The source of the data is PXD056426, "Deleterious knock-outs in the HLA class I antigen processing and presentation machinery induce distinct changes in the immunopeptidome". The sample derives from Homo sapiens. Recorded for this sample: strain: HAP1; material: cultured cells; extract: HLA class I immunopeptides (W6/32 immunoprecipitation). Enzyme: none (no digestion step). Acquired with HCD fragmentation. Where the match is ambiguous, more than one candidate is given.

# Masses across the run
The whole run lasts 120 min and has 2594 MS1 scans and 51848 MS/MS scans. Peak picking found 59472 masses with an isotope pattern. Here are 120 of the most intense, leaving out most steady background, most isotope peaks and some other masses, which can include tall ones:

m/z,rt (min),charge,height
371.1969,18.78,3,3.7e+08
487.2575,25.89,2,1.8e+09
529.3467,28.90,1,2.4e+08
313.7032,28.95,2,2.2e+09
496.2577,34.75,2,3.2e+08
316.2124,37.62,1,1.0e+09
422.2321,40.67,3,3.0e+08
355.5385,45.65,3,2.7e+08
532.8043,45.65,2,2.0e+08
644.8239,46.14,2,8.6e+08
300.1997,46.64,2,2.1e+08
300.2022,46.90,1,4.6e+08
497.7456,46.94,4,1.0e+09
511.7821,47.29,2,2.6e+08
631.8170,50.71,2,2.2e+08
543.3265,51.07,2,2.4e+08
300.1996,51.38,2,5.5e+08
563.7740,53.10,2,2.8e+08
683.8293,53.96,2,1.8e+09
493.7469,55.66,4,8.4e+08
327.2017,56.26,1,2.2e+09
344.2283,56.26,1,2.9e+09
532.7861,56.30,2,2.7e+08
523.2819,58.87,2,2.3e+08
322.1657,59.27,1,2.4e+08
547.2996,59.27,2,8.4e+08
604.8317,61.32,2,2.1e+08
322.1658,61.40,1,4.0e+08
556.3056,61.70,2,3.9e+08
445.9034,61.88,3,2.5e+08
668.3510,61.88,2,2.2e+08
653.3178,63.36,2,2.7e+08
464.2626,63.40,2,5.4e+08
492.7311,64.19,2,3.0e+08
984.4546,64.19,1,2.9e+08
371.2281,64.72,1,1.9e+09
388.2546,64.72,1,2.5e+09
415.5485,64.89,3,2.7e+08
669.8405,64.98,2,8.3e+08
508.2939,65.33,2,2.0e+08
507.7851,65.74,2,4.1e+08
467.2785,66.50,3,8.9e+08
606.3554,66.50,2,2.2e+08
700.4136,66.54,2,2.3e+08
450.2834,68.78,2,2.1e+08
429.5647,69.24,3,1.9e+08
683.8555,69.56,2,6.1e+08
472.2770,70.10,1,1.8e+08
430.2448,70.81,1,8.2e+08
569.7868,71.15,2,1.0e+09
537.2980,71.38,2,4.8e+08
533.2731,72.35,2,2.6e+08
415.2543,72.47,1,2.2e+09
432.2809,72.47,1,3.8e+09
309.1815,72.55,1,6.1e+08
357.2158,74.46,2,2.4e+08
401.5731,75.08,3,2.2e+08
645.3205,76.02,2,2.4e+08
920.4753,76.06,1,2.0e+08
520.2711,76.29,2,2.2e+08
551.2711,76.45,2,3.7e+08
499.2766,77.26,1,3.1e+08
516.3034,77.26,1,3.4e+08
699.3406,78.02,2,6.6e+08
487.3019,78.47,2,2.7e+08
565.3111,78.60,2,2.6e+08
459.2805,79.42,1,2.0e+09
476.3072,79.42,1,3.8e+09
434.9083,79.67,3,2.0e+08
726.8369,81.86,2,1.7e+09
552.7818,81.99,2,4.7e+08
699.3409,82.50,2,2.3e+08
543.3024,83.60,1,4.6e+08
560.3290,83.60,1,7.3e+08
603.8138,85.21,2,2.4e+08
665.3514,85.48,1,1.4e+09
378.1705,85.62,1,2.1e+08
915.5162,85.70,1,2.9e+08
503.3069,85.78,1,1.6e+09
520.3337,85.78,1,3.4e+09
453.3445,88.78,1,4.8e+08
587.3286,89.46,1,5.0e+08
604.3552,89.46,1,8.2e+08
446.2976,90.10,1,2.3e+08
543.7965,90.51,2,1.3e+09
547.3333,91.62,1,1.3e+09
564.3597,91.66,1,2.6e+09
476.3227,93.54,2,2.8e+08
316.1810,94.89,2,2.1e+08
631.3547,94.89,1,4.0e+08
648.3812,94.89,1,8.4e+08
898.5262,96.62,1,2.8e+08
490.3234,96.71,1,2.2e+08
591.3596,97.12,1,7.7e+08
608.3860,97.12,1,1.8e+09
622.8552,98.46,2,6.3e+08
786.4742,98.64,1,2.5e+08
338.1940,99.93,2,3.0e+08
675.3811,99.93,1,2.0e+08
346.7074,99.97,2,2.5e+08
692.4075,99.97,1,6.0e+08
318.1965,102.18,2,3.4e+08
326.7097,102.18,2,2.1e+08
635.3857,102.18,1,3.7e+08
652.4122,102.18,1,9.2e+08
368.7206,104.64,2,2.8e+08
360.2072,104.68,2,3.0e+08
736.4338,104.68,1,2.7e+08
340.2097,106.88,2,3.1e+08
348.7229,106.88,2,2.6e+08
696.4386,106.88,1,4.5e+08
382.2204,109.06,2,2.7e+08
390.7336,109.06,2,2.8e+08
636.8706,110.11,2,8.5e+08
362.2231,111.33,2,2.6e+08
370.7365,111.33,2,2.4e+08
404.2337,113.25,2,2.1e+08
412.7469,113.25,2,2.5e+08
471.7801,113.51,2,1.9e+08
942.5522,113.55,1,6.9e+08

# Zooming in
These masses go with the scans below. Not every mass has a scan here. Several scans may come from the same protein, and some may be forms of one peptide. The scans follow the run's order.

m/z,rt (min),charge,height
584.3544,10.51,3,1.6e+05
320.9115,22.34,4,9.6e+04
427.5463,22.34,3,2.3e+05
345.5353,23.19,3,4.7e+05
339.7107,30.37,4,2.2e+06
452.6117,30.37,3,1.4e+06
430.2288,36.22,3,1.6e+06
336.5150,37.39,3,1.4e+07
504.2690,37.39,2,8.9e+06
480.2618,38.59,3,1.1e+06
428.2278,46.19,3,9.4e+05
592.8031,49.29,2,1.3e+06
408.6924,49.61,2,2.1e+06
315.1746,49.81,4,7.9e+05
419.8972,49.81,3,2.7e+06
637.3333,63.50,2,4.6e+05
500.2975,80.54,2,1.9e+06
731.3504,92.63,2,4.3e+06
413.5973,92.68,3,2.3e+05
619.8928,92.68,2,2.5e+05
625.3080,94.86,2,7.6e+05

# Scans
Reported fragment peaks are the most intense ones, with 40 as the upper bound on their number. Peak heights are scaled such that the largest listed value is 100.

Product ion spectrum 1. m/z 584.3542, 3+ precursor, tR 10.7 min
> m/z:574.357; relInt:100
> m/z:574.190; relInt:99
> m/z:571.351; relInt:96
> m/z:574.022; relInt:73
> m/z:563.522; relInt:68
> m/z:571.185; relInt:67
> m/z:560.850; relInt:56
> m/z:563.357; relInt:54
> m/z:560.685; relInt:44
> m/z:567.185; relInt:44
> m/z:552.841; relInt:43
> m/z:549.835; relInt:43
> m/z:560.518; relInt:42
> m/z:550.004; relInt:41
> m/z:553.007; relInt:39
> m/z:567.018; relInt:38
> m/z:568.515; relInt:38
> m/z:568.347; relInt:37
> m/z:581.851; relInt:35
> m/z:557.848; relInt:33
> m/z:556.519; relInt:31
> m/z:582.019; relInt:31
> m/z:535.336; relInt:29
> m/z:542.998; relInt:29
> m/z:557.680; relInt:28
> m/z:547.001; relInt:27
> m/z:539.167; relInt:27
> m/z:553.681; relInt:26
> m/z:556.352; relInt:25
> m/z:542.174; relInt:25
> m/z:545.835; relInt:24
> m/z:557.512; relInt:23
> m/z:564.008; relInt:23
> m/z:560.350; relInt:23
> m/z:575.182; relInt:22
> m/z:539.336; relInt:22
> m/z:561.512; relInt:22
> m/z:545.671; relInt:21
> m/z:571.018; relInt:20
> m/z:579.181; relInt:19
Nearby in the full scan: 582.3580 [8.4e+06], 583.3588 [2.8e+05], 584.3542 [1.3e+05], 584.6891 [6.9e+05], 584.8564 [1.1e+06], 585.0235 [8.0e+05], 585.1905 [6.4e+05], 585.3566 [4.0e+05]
Labelled peaks: none
Shortlist: not identified

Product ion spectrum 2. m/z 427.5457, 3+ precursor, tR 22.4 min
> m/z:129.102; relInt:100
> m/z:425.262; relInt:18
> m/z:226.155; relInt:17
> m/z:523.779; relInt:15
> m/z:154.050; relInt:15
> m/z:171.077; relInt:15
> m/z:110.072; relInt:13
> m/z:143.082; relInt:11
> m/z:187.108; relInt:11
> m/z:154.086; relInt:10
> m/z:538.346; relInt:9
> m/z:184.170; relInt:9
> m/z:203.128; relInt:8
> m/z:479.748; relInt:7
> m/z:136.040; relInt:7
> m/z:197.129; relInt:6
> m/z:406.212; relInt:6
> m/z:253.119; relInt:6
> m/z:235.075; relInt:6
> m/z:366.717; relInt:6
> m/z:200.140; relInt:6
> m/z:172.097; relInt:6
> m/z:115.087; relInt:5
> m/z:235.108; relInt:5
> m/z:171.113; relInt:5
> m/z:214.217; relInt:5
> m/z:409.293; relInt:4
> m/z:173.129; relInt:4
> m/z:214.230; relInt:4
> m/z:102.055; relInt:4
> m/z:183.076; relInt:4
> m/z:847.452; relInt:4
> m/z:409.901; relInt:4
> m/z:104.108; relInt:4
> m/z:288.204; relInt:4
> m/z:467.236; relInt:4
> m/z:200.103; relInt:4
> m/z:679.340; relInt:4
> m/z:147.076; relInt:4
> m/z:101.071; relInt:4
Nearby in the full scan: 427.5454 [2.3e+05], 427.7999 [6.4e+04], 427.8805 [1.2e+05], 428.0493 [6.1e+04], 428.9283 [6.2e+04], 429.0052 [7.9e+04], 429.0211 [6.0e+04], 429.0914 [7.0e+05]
Labelled peaks: 288.20: y2; 425.26: y3; 538.35: y4; 366.72: y6++; 847.45: y7; 523.78: y9++; 235.08: b2; 479.75: y8-NH3++; 171.08: b2-CH4SO; 406.21: prec-CH4SO+++; 101.07: imm Q; 110.07: imm H
Shortlist:
- SM[Oxidation]AQDGHIHRL: 0.99
From: Obscurin-like protein 1 (OBSL1, O75147)

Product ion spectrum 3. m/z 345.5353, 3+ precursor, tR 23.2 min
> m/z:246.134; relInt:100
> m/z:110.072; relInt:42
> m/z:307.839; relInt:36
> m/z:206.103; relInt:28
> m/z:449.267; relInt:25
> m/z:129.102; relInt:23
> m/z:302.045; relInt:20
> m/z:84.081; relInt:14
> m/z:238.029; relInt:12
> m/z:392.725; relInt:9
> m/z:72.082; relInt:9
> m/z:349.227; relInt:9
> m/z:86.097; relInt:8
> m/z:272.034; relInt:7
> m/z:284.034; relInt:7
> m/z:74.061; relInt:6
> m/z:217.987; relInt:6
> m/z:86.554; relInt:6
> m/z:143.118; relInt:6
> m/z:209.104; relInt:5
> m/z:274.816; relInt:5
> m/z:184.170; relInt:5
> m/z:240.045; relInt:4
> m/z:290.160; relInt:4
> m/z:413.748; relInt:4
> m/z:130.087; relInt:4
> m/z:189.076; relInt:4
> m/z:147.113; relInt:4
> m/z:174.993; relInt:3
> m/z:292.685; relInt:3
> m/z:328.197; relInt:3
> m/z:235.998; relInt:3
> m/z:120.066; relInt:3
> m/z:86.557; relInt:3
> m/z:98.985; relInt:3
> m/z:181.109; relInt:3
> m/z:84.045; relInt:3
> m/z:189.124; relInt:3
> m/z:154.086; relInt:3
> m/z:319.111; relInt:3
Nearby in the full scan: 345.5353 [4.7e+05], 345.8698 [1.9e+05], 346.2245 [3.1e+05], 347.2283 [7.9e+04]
Labelled peaks: 349.23: y6++; 413.75: y7++; 449.27: y8++; 209.10: b2; 181.11: a2; 72.08: imm V; 84.05: imm E-H2O; 86.10: imm L/I; 110.07: imm H
Shortlist:
- HAEGPRRVL: 0.90
From: Obscurin-like protein 1 (OBSL1, O75147)

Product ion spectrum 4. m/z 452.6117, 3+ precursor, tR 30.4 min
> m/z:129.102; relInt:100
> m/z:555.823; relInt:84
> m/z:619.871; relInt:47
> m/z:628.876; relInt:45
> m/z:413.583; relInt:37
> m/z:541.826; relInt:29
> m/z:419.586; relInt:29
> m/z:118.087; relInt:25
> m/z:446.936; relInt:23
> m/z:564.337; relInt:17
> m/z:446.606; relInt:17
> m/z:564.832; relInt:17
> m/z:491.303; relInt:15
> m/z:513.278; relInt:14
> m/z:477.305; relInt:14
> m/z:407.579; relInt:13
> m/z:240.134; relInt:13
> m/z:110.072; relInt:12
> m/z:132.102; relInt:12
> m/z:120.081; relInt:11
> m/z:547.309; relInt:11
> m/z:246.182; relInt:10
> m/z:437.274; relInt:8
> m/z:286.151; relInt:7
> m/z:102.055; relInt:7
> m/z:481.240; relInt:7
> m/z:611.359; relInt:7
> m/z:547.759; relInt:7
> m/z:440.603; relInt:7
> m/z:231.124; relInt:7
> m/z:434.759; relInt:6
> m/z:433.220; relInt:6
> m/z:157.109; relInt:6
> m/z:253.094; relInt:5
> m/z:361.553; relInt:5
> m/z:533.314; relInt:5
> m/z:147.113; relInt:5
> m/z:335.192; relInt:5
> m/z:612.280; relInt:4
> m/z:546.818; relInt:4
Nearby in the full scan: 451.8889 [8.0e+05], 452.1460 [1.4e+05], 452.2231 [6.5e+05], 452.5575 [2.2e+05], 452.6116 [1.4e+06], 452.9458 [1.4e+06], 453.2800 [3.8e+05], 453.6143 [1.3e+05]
Labelled peaks: 118.09: y1; 246.18: y2; 513.28: b4; 335.19: b5++; 434.76: b7++; 491.30: b8++; 555.82: b9++; 619.87: b10++; 546.82: b9-H2O++; 547.31: b9-NH3++; 611.36: b10-NH3++; 446.61: prec-H2O+++; 446.94: prec-NH3+++; 102.06: imm E
Shortlist:
- RQLDRKALEKV: 0.99
From: Protein JTB (JTB, O76095)

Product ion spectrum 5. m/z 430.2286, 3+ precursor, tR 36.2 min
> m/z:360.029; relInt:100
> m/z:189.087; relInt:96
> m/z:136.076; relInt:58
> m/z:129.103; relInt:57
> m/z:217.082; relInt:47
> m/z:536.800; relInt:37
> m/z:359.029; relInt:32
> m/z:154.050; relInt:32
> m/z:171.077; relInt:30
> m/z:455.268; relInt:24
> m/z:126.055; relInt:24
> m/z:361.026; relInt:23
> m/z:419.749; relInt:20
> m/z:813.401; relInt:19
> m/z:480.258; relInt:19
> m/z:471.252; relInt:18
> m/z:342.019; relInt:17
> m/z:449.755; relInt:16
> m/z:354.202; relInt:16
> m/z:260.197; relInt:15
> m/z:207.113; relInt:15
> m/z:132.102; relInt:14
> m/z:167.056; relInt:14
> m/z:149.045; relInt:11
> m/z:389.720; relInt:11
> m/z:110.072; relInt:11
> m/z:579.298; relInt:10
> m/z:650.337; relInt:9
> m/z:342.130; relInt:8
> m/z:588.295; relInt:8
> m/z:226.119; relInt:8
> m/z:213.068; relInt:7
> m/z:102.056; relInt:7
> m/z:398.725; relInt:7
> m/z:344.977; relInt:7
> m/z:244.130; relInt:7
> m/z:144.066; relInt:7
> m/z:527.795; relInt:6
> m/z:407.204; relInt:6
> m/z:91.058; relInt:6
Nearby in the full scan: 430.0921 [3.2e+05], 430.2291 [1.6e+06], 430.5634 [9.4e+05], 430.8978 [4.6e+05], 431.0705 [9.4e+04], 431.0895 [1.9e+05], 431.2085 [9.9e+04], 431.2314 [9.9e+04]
Labelled peaks: 132.10: y1; 260.20: y2; 419.75: y7++; 455.27: y8++; 536.80: y9++; 217.08: b2; 527.80: y9-H2O++; 189.09: a2; 102.06: imm E; 110.07: imm H; 136.08: imm Y
Shortlist:
- SEYAHRGLDKL: 0.99
From: Perilipin-3 (PLIN3, O60664)

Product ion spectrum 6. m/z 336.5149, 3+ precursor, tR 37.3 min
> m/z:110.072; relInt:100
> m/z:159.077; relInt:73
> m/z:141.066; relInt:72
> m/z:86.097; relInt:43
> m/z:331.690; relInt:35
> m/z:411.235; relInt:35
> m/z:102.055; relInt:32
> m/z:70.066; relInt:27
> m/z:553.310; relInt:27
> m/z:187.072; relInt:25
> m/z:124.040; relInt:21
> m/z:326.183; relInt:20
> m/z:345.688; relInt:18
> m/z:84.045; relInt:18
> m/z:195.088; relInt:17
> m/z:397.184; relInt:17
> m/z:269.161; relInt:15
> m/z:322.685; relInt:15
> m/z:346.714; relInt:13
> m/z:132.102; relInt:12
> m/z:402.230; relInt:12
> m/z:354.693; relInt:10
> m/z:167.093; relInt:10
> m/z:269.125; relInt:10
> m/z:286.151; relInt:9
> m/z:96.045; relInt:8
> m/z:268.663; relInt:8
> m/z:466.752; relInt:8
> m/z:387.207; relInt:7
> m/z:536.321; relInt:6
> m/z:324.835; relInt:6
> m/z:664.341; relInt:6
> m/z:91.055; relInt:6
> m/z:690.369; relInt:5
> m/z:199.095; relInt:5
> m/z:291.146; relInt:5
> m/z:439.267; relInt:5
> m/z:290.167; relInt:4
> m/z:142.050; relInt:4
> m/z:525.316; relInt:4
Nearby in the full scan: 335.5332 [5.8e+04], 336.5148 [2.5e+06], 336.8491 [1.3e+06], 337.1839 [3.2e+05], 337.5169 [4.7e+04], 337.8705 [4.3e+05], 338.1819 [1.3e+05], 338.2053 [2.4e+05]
Labelled peaks: 132.10: y1; 269.16: y2; 326.18: y3; 439.27: y4; 536.32: y5; 268.66: y5++; 346.71: y6++; 411.24: y7++; 187.07: b2; 402.23: y7-H2O++; 466.75: y8-H2O++; 664.34: b6-H2O; 159.08: a2; 167.09: internal GH-CO; 195.09: internal GH; 286.15: internal ER; 70.07: imm P; 84.05: imm E-H2O; 86.10: imm L/I; 102.06: imm E; 110.07: imm H
Shortlist:
- GEERPIGHL: 0.99
From: Chondroitin sulfate synthase 2 (CHPF, Q8IZ52)

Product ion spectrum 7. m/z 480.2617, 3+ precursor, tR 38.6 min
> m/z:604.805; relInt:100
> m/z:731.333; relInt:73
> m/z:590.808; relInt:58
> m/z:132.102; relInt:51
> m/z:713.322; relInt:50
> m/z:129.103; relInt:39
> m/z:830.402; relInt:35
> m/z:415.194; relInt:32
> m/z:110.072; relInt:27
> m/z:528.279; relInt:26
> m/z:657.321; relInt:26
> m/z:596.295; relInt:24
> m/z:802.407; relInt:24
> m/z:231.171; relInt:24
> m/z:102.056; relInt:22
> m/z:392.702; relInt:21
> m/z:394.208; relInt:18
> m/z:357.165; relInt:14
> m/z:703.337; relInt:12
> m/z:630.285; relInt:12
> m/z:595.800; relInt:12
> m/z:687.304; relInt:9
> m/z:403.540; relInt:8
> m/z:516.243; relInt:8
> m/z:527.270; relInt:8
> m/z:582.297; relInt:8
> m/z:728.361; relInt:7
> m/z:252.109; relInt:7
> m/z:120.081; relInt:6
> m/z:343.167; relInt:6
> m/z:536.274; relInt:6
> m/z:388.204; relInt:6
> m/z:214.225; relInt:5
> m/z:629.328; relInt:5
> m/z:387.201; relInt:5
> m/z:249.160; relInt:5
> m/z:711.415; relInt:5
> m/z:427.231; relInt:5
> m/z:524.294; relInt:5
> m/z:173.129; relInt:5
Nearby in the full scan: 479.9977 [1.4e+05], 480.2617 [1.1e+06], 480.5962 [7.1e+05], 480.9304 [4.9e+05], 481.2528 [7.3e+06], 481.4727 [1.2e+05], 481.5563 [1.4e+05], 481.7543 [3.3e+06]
Labelled peaks: 132.10: y1; 231.17: y2; 711.42: y6; 415.19: b3; 528.28: b4; 657.32: b5; 728.36: b6; 536.27: b9++; 604.81: b10++; 527.27: b9-H2O++; 595.80: b10-H2O++; 596.30: b10-NH3++; 387.20: a3; 629.33: a5; 252.11: internal NH; 102.06: imm E; 110.07: imm H
Shortlist:
- REEIEATKNHVL: 0.99
From: Large ribosomal subunit protein mL37 (MRPL37, Q9BZE1)
Looks chimeric with: RETEGGTVL [z=2] - 516.24: b4; 630.29: b6; 731.33: b7; 830.40: b8

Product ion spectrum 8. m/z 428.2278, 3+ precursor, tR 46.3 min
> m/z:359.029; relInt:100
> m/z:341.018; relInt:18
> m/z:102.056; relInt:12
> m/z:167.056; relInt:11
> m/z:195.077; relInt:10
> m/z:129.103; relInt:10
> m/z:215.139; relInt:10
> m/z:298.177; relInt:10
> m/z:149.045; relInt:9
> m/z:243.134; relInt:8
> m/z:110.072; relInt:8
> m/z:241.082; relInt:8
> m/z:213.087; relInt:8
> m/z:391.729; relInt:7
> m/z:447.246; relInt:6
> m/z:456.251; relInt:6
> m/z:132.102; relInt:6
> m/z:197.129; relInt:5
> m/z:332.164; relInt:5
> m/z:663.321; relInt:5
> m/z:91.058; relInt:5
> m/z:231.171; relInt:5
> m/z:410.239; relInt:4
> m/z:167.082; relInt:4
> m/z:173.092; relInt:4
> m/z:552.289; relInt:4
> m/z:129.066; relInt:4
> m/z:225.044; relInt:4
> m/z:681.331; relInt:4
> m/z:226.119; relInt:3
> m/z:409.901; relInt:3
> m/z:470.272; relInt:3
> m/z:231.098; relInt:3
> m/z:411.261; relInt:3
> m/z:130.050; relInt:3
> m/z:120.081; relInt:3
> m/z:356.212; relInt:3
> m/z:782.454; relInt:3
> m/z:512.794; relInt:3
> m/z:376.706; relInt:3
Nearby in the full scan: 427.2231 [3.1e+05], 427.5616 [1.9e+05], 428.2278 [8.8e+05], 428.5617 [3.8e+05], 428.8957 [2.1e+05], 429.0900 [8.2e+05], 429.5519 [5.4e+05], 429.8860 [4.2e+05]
Labelled peaks: 132.10: y1; 231.17: y2; 356.21: y6++; 782.45: y7; 391.73: y7++; 456.25: y8++; 512.79: y9++; 447.25: y8-H2O++; 241.08: b2-H2O; 102.06: a1; 231.10: a2; 110.07: imm H
Shortlist:
- EEIEATKNHVL: 0.99
From: Large ribosomal subunit protein mL37 (MRPL37, Q9BZE1)

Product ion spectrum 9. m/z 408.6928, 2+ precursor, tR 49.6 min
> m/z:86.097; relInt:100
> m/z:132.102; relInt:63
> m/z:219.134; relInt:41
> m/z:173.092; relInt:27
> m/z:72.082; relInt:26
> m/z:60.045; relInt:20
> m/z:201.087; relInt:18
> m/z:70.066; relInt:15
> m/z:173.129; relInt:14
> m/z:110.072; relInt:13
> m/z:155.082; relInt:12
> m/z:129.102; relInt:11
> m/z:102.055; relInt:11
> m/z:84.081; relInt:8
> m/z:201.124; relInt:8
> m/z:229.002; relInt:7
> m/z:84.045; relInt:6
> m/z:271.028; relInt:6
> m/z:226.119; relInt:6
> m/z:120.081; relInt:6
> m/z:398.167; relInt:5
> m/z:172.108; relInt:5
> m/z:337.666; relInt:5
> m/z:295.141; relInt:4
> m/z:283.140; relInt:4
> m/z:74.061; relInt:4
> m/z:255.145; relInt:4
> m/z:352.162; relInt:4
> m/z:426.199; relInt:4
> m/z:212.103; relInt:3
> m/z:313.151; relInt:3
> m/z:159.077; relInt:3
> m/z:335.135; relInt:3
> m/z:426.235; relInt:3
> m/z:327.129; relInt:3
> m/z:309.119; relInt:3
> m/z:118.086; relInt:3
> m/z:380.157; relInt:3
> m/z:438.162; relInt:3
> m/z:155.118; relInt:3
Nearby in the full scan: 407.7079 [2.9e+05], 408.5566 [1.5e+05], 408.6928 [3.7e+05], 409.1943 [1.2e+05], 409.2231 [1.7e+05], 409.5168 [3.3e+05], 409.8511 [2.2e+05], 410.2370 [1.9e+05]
Labelled peaks: 132.10: y1; 219.13: y2; 201.09: b2; 201.12: y2-H2O; 426.24: y5-H2O; 173.09: a2; 155.08: internal GP; 159.08: internal AS; 212.10: internal GPG; 226.12: internal PGA; 283.14: internal GPGA; 313.15: internal PGAS; 327.13: internal DGPG; 60.05: imm S; 70.07: imm P; 84.05: imm E-H2O; 86.10: imm L/I; 102.06: imm E
Shortlist:
- AEDGPGASL: 0.70
- PGAGDEAIS: 0.10
From: Obscurin-like protein 1 (OBSL1, O75147), if the peptide is right

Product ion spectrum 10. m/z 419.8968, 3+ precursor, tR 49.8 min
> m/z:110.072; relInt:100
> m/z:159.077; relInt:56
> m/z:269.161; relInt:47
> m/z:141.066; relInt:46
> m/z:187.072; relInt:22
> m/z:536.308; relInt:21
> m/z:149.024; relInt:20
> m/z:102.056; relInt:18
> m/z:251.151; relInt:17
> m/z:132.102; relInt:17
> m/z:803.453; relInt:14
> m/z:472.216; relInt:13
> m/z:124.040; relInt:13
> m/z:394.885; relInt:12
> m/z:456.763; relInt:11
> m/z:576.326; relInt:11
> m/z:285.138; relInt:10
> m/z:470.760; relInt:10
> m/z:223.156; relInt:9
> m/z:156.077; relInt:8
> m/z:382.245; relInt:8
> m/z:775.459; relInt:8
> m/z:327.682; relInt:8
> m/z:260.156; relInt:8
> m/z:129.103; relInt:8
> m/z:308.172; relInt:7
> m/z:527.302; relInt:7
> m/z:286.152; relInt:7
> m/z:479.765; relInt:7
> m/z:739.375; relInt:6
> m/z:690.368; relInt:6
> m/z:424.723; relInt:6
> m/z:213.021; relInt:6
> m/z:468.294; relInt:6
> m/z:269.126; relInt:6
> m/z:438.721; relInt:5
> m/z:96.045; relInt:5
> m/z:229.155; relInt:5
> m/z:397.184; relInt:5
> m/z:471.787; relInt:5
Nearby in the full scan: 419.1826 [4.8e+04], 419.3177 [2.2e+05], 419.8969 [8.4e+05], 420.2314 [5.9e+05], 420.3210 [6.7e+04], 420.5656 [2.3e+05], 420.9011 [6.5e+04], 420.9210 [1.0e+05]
Compared with scan 6, the neutral mass is about 250.15 Da heavier. Shared peaks include that scan's b2, y1 and y2. Moved by the same mass, divided by the ion's charge: scan 6's y3 to 576.33 (y5 here), y6++ to 471.79 (y8++ here), y7++ to 536.31 (y9++ here).
Labelled peaks: 132.10: y1; 269.16: y2; 382.25: y3; 260.16: y4++; 576.33: y5; 471.79: y8++; 536.31: y9++; 187.07: b2; 472.22: b4; 285.14: b5++; 739.38: b7; 438.72: b8++; 251.15: y2-H2O; 527.30: y9-H2O++; 159.08: a2; 286.15: internal ER; 308.17: internal IGH; 102.06: imm E; 110.07: imm H
Shortlist:
- GEERPIGHLHL: 0.99
From: Chondroitin sulfate synthase 2 (CHPF, Q8IZ52)

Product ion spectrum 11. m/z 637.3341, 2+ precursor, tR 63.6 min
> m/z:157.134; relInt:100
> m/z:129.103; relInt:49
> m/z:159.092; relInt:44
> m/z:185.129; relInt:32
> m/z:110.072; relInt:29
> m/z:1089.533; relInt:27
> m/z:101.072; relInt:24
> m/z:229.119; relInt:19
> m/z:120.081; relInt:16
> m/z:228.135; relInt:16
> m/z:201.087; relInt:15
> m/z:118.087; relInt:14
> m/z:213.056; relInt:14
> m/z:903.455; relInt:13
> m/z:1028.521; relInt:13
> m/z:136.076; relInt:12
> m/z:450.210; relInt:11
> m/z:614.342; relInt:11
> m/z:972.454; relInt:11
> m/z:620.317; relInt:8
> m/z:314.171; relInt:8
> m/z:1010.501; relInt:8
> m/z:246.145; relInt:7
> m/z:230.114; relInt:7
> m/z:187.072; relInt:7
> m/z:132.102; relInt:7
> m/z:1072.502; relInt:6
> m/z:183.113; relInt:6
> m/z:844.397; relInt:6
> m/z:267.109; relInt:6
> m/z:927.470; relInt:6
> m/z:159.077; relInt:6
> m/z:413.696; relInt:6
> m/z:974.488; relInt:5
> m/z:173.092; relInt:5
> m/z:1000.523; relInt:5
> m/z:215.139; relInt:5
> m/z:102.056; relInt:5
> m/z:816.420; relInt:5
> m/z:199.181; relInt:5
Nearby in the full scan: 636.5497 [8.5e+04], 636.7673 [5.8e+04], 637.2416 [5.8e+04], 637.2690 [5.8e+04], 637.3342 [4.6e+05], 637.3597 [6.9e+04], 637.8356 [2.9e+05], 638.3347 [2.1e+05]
Labelled peaks: 118.09: y1; 246.15: y2; 816.42: y7; 903.46: y8; 1089.53: y9; 185.13: b2; 614.34: b5; 927.47: b8; 1028.52: b9; 228.14: y2-H2O; 229.12: y2-NH3; 1072.50: y9-NH3; 1010.50: b9-H2O; 157.13: a2; 1000.52: a9; 230.11: internal TQ; 101.07: imm Q; 102.06: imm E; 159.09: imm W
Shortlist:
- AIWSRPESTQV: 0.99
From: Geranylgeranyl pyrophosphate synthase (GGPS1, O95749)

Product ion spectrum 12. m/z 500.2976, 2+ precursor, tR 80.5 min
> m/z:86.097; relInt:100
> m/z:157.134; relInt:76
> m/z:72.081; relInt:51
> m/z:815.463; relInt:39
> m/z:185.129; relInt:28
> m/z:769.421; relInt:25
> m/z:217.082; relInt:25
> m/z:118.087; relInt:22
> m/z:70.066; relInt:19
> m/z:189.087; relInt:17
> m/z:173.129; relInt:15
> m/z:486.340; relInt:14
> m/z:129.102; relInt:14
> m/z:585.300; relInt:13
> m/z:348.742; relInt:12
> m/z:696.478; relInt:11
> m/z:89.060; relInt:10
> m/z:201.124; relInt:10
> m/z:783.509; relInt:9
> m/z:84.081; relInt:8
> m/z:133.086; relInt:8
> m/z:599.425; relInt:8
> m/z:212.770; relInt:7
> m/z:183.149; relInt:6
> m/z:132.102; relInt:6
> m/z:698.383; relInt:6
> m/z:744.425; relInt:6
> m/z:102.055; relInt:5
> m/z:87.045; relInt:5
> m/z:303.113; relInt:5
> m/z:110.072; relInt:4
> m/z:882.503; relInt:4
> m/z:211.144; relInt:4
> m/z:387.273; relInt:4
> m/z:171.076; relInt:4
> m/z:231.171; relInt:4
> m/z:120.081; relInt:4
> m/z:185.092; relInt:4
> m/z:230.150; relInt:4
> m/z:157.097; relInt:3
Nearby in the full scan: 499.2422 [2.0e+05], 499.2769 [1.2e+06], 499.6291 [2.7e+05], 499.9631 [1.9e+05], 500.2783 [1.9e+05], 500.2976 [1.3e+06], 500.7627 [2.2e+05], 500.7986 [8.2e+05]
Labelled peaks: 118.09: y1; 231.17: y2; 744.43: y6; 815.46: y7; 185.13: b2; 769.42: b7; 882.50: b8; 157.13: a2; 72.08: imm V; 86.10: imm L/I; 102.06: imm E
Shortlist:
- ALAERLDIV: 0.99
From: Biogenesis of lysosome-related organelles complex 1 subunit 3 (BLOC1S3, Q6QNY0)

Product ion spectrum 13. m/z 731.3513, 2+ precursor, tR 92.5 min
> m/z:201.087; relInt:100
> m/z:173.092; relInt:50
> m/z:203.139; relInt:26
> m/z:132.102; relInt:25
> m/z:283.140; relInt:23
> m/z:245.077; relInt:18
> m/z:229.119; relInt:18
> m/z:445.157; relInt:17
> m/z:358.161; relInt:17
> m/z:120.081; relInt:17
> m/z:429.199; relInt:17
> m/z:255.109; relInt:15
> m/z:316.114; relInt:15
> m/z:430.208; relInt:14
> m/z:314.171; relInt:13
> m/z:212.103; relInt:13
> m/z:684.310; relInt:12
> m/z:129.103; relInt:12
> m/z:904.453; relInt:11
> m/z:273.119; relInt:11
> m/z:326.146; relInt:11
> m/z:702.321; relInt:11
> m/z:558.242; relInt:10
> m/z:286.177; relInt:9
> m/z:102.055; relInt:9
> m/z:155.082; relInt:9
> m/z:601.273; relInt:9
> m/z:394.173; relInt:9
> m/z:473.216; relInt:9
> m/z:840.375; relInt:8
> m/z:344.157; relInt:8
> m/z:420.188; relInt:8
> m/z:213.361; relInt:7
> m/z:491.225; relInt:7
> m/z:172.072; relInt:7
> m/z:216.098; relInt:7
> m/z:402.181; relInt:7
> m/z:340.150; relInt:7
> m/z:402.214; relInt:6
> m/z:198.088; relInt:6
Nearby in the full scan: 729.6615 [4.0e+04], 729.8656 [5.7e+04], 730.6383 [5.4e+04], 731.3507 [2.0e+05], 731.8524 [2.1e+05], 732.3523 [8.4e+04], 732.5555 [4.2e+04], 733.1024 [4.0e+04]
Labelled peaks: 132.10: y1; 203.14: y2; 904.45: y9; 201.09: b2; 314.17: b3; 429.20: b4; 558.24: b5; 840.38: b8; 173.09: a2; 286.18: a3; 172.07: internal GN; 198.09: internal NT-H2O; 212.10: internal PN; 216.10: internal NT; 229.12: internal ID; 245.08: internal DE; 255.11: internal GNT-H2O; 273.12: internal GNT; 283.14: internal PNA; 340.15: internal EID-H2O; 344.16: internal GNTA; 358.16: internal EID; 420.19: internal FGNT; 430.21: internal PNAF; 601.27: internal PNAFGN; 102.06: imm E; 120.08: imm F
Shortlist:
- AEIDEPNAFGNTAL: 0.99
From: Serine/threonine-protein phosphatase 6 regulatory ankyrin repeat subunit C (ANKRD52, Q8NB46)

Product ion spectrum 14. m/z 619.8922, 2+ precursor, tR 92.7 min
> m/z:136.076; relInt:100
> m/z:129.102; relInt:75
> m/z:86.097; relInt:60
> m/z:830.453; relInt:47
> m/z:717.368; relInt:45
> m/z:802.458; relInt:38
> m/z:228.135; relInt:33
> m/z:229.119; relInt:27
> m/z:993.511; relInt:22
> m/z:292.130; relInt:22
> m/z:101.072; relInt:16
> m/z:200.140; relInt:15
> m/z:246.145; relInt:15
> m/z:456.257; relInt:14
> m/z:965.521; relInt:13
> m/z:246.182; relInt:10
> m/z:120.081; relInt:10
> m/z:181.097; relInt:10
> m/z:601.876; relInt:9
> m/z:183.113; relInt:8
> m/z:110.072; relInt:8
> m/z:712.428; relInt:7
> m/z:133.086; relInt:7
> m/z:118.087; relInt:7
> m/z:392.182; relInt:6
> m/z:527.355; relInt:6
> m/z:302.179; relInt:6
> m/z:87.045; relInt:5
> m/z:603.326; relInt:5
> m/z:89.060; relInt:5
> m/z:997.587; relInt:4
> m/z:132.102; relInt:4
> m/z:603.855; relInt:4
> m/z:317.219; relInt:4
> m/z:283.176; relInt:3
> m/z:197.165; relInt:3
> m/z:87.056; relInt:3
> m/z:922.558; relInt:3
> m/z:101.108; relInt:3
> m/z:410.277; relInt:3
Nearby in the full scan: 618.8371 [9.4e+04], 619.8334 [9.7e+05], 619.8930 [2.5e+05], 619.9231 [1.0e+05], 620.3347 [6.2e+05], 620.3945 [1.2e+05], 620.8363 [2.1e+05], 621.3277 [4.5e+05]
Labelled peaks: 118.09: y1; 246.18: y2; 317.22: y3; 527.36: y5; 997.59: y9; 712.43: b6; 922.56: b8; 101.11: a1; 86.10: imm L/I
Shortlist:
- KLLDELPIAKV: 0.99
From: Ankyrin repeat and SOCS box protein 7 (ASB7, Q9H672)
Looks chimeric with: RLADFNIYQV [z=2] - 246.15: y2; 456.26: b4; 603.33: b5; 717.37: b6; 830.45: b7; 993.51: b8

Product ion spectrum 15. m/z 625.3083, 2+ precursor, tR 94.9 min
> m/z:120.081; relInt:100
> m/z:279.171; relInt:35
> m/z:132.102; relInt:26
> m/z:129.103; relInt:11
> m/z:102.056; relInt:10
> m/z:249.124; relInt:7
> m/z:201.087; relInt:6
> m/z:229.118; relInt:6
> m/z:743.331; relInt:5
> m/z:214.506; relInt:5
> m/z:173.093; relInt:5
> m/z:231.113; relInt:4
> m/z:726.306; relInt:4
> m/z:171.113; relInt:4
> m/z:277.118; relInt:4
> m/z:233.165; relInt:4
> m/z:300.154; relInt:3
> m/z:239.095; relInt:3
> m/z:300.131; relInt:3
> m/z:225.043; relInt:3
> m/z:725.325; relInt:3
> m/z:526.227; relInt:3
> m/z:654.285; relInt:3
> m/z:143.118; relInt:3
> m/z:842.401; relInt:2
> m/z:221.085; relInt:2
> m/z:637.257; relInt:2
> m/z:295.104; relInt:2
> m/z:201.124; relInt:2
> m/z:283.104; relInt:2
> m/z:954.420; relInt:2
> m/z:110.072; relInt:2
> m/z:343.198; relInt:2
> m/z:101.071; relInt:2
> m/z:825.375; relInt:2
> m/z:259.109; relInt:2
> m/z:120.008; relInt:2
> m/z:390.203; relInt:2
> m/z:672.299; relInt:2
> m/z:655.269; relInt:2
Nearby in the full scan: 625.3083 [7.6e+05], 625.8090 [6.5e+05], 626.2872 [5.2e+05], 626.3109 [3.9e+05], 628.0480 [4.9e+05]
Labelled peaks: 132.10: y1; 279.17: y2; 201.09: b2; 672.30: b7; 743.33: b8; 842.40: b9; 390.20: y3-H2O; 654.29: b7-H2O; 655.27: b7-NH3; 725.33: b8-H2O; 726.31: b8-NH3; 825.38: b9-NH3; 954.42: b10-NH3; 173.09: a2; 143.12: internal AV-CO; 171.11: internal AV; 201.12: internal VE-CO; 229.12: internal VE; 249.12: internal EF-CO; 259.11: internal EF-H2O; 277.12: internal EF; 300.13: internal NGQ; 300.15: internal AVE; 343.20: internal TAAV; 101.07: imm Q; 102.06: imm E; 120.08: imm F
Shortlist:
- AENGQTAAVEFL: 0.99
From: Serine/threonine-protein phosphatase 6 regulatory ankyrin repeat subunit C (ANKRD52, Q8NB46)

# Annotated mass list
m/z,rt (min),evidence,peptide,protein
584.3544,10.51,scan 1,unknown,-
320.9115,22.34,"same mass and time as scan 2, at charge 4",SM[Oxidation]AQDGHIHRL,OBSL1
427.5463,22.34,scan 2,SM[Oxidation]AQDGHIHRL,OBSL1
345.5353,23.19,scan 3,HAEGPRRVL,OBSL1
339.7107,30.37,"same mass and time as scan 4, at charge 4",RQLDRKALEKV,JTB
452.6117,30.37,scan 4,RQLDRKALEKV,JTB
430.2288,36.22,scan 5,SEYAHRGLDKL,PLIN3
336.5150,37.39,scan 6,GEERPIGHL,CHPF
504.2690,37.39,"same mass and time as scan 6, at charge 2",GEERPIGHL,CHPF
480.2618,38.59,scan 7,REEIEATKNHVL,MRPL37
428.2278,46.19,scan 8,EEIEATKNHVL,MRPL37
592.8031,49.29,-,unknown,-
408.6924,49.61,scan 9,AEDGPGASL (uncertain),"OBSL1, if the peptide is right"
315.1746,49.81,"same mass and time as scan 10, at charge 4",GEERPIGHLHL,CHPF
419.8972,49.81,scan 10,GEERPIGHLHL,CHPF
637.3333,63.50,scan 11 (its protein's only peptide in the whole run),AIWSRPESTQV,GGPS1 (rests on one peptide)
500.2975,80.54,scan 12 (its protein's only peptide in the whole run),ALAERLDIV,BLOC1S3 (rests on one peptide)
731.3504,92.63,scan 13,AEIDEPNAFGNTAL,ANKRD52
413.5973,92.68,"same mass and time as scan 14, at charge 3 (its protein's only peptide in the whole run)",KLLDELPIAKV,ASB7 (rests on one peptide)
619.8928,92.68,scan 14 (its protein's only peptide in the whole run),KLLDELPIAKV,ASB7 (rests on one peptide)
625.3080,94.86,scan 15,AENGQTAAVEFL,ANKRD52

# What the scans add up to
- Scans 2 and 3: 2 peptides of Obscurin-like protein 1 (OBSL1, O75147). These scans cover residues 1222-1230 and 1497-1507 of its 1896 residues. Scan 9 may belong here too.
- Scans 6 and 10: 2 peptides of Chondroitin sulfate synthase 2 (CHPF, Q8IZ52). These scans cover residues 169-179 of its 775 residues.
- Scans 7 and 8: 2 peptides of Large ribosomal subunit protein mL37 (MRPL37, Q9BZE1). These scans cover residues 242-253 of its 423 residues.
- Scans 13 and 15: 2 peptides of Serine/threonine-protein phosphatase 6 regulatory ankyrin repeat subunit C (ANKRD52, Q8NB46). These scans cover residues 230-243 and 899-910 of its 1076 residues.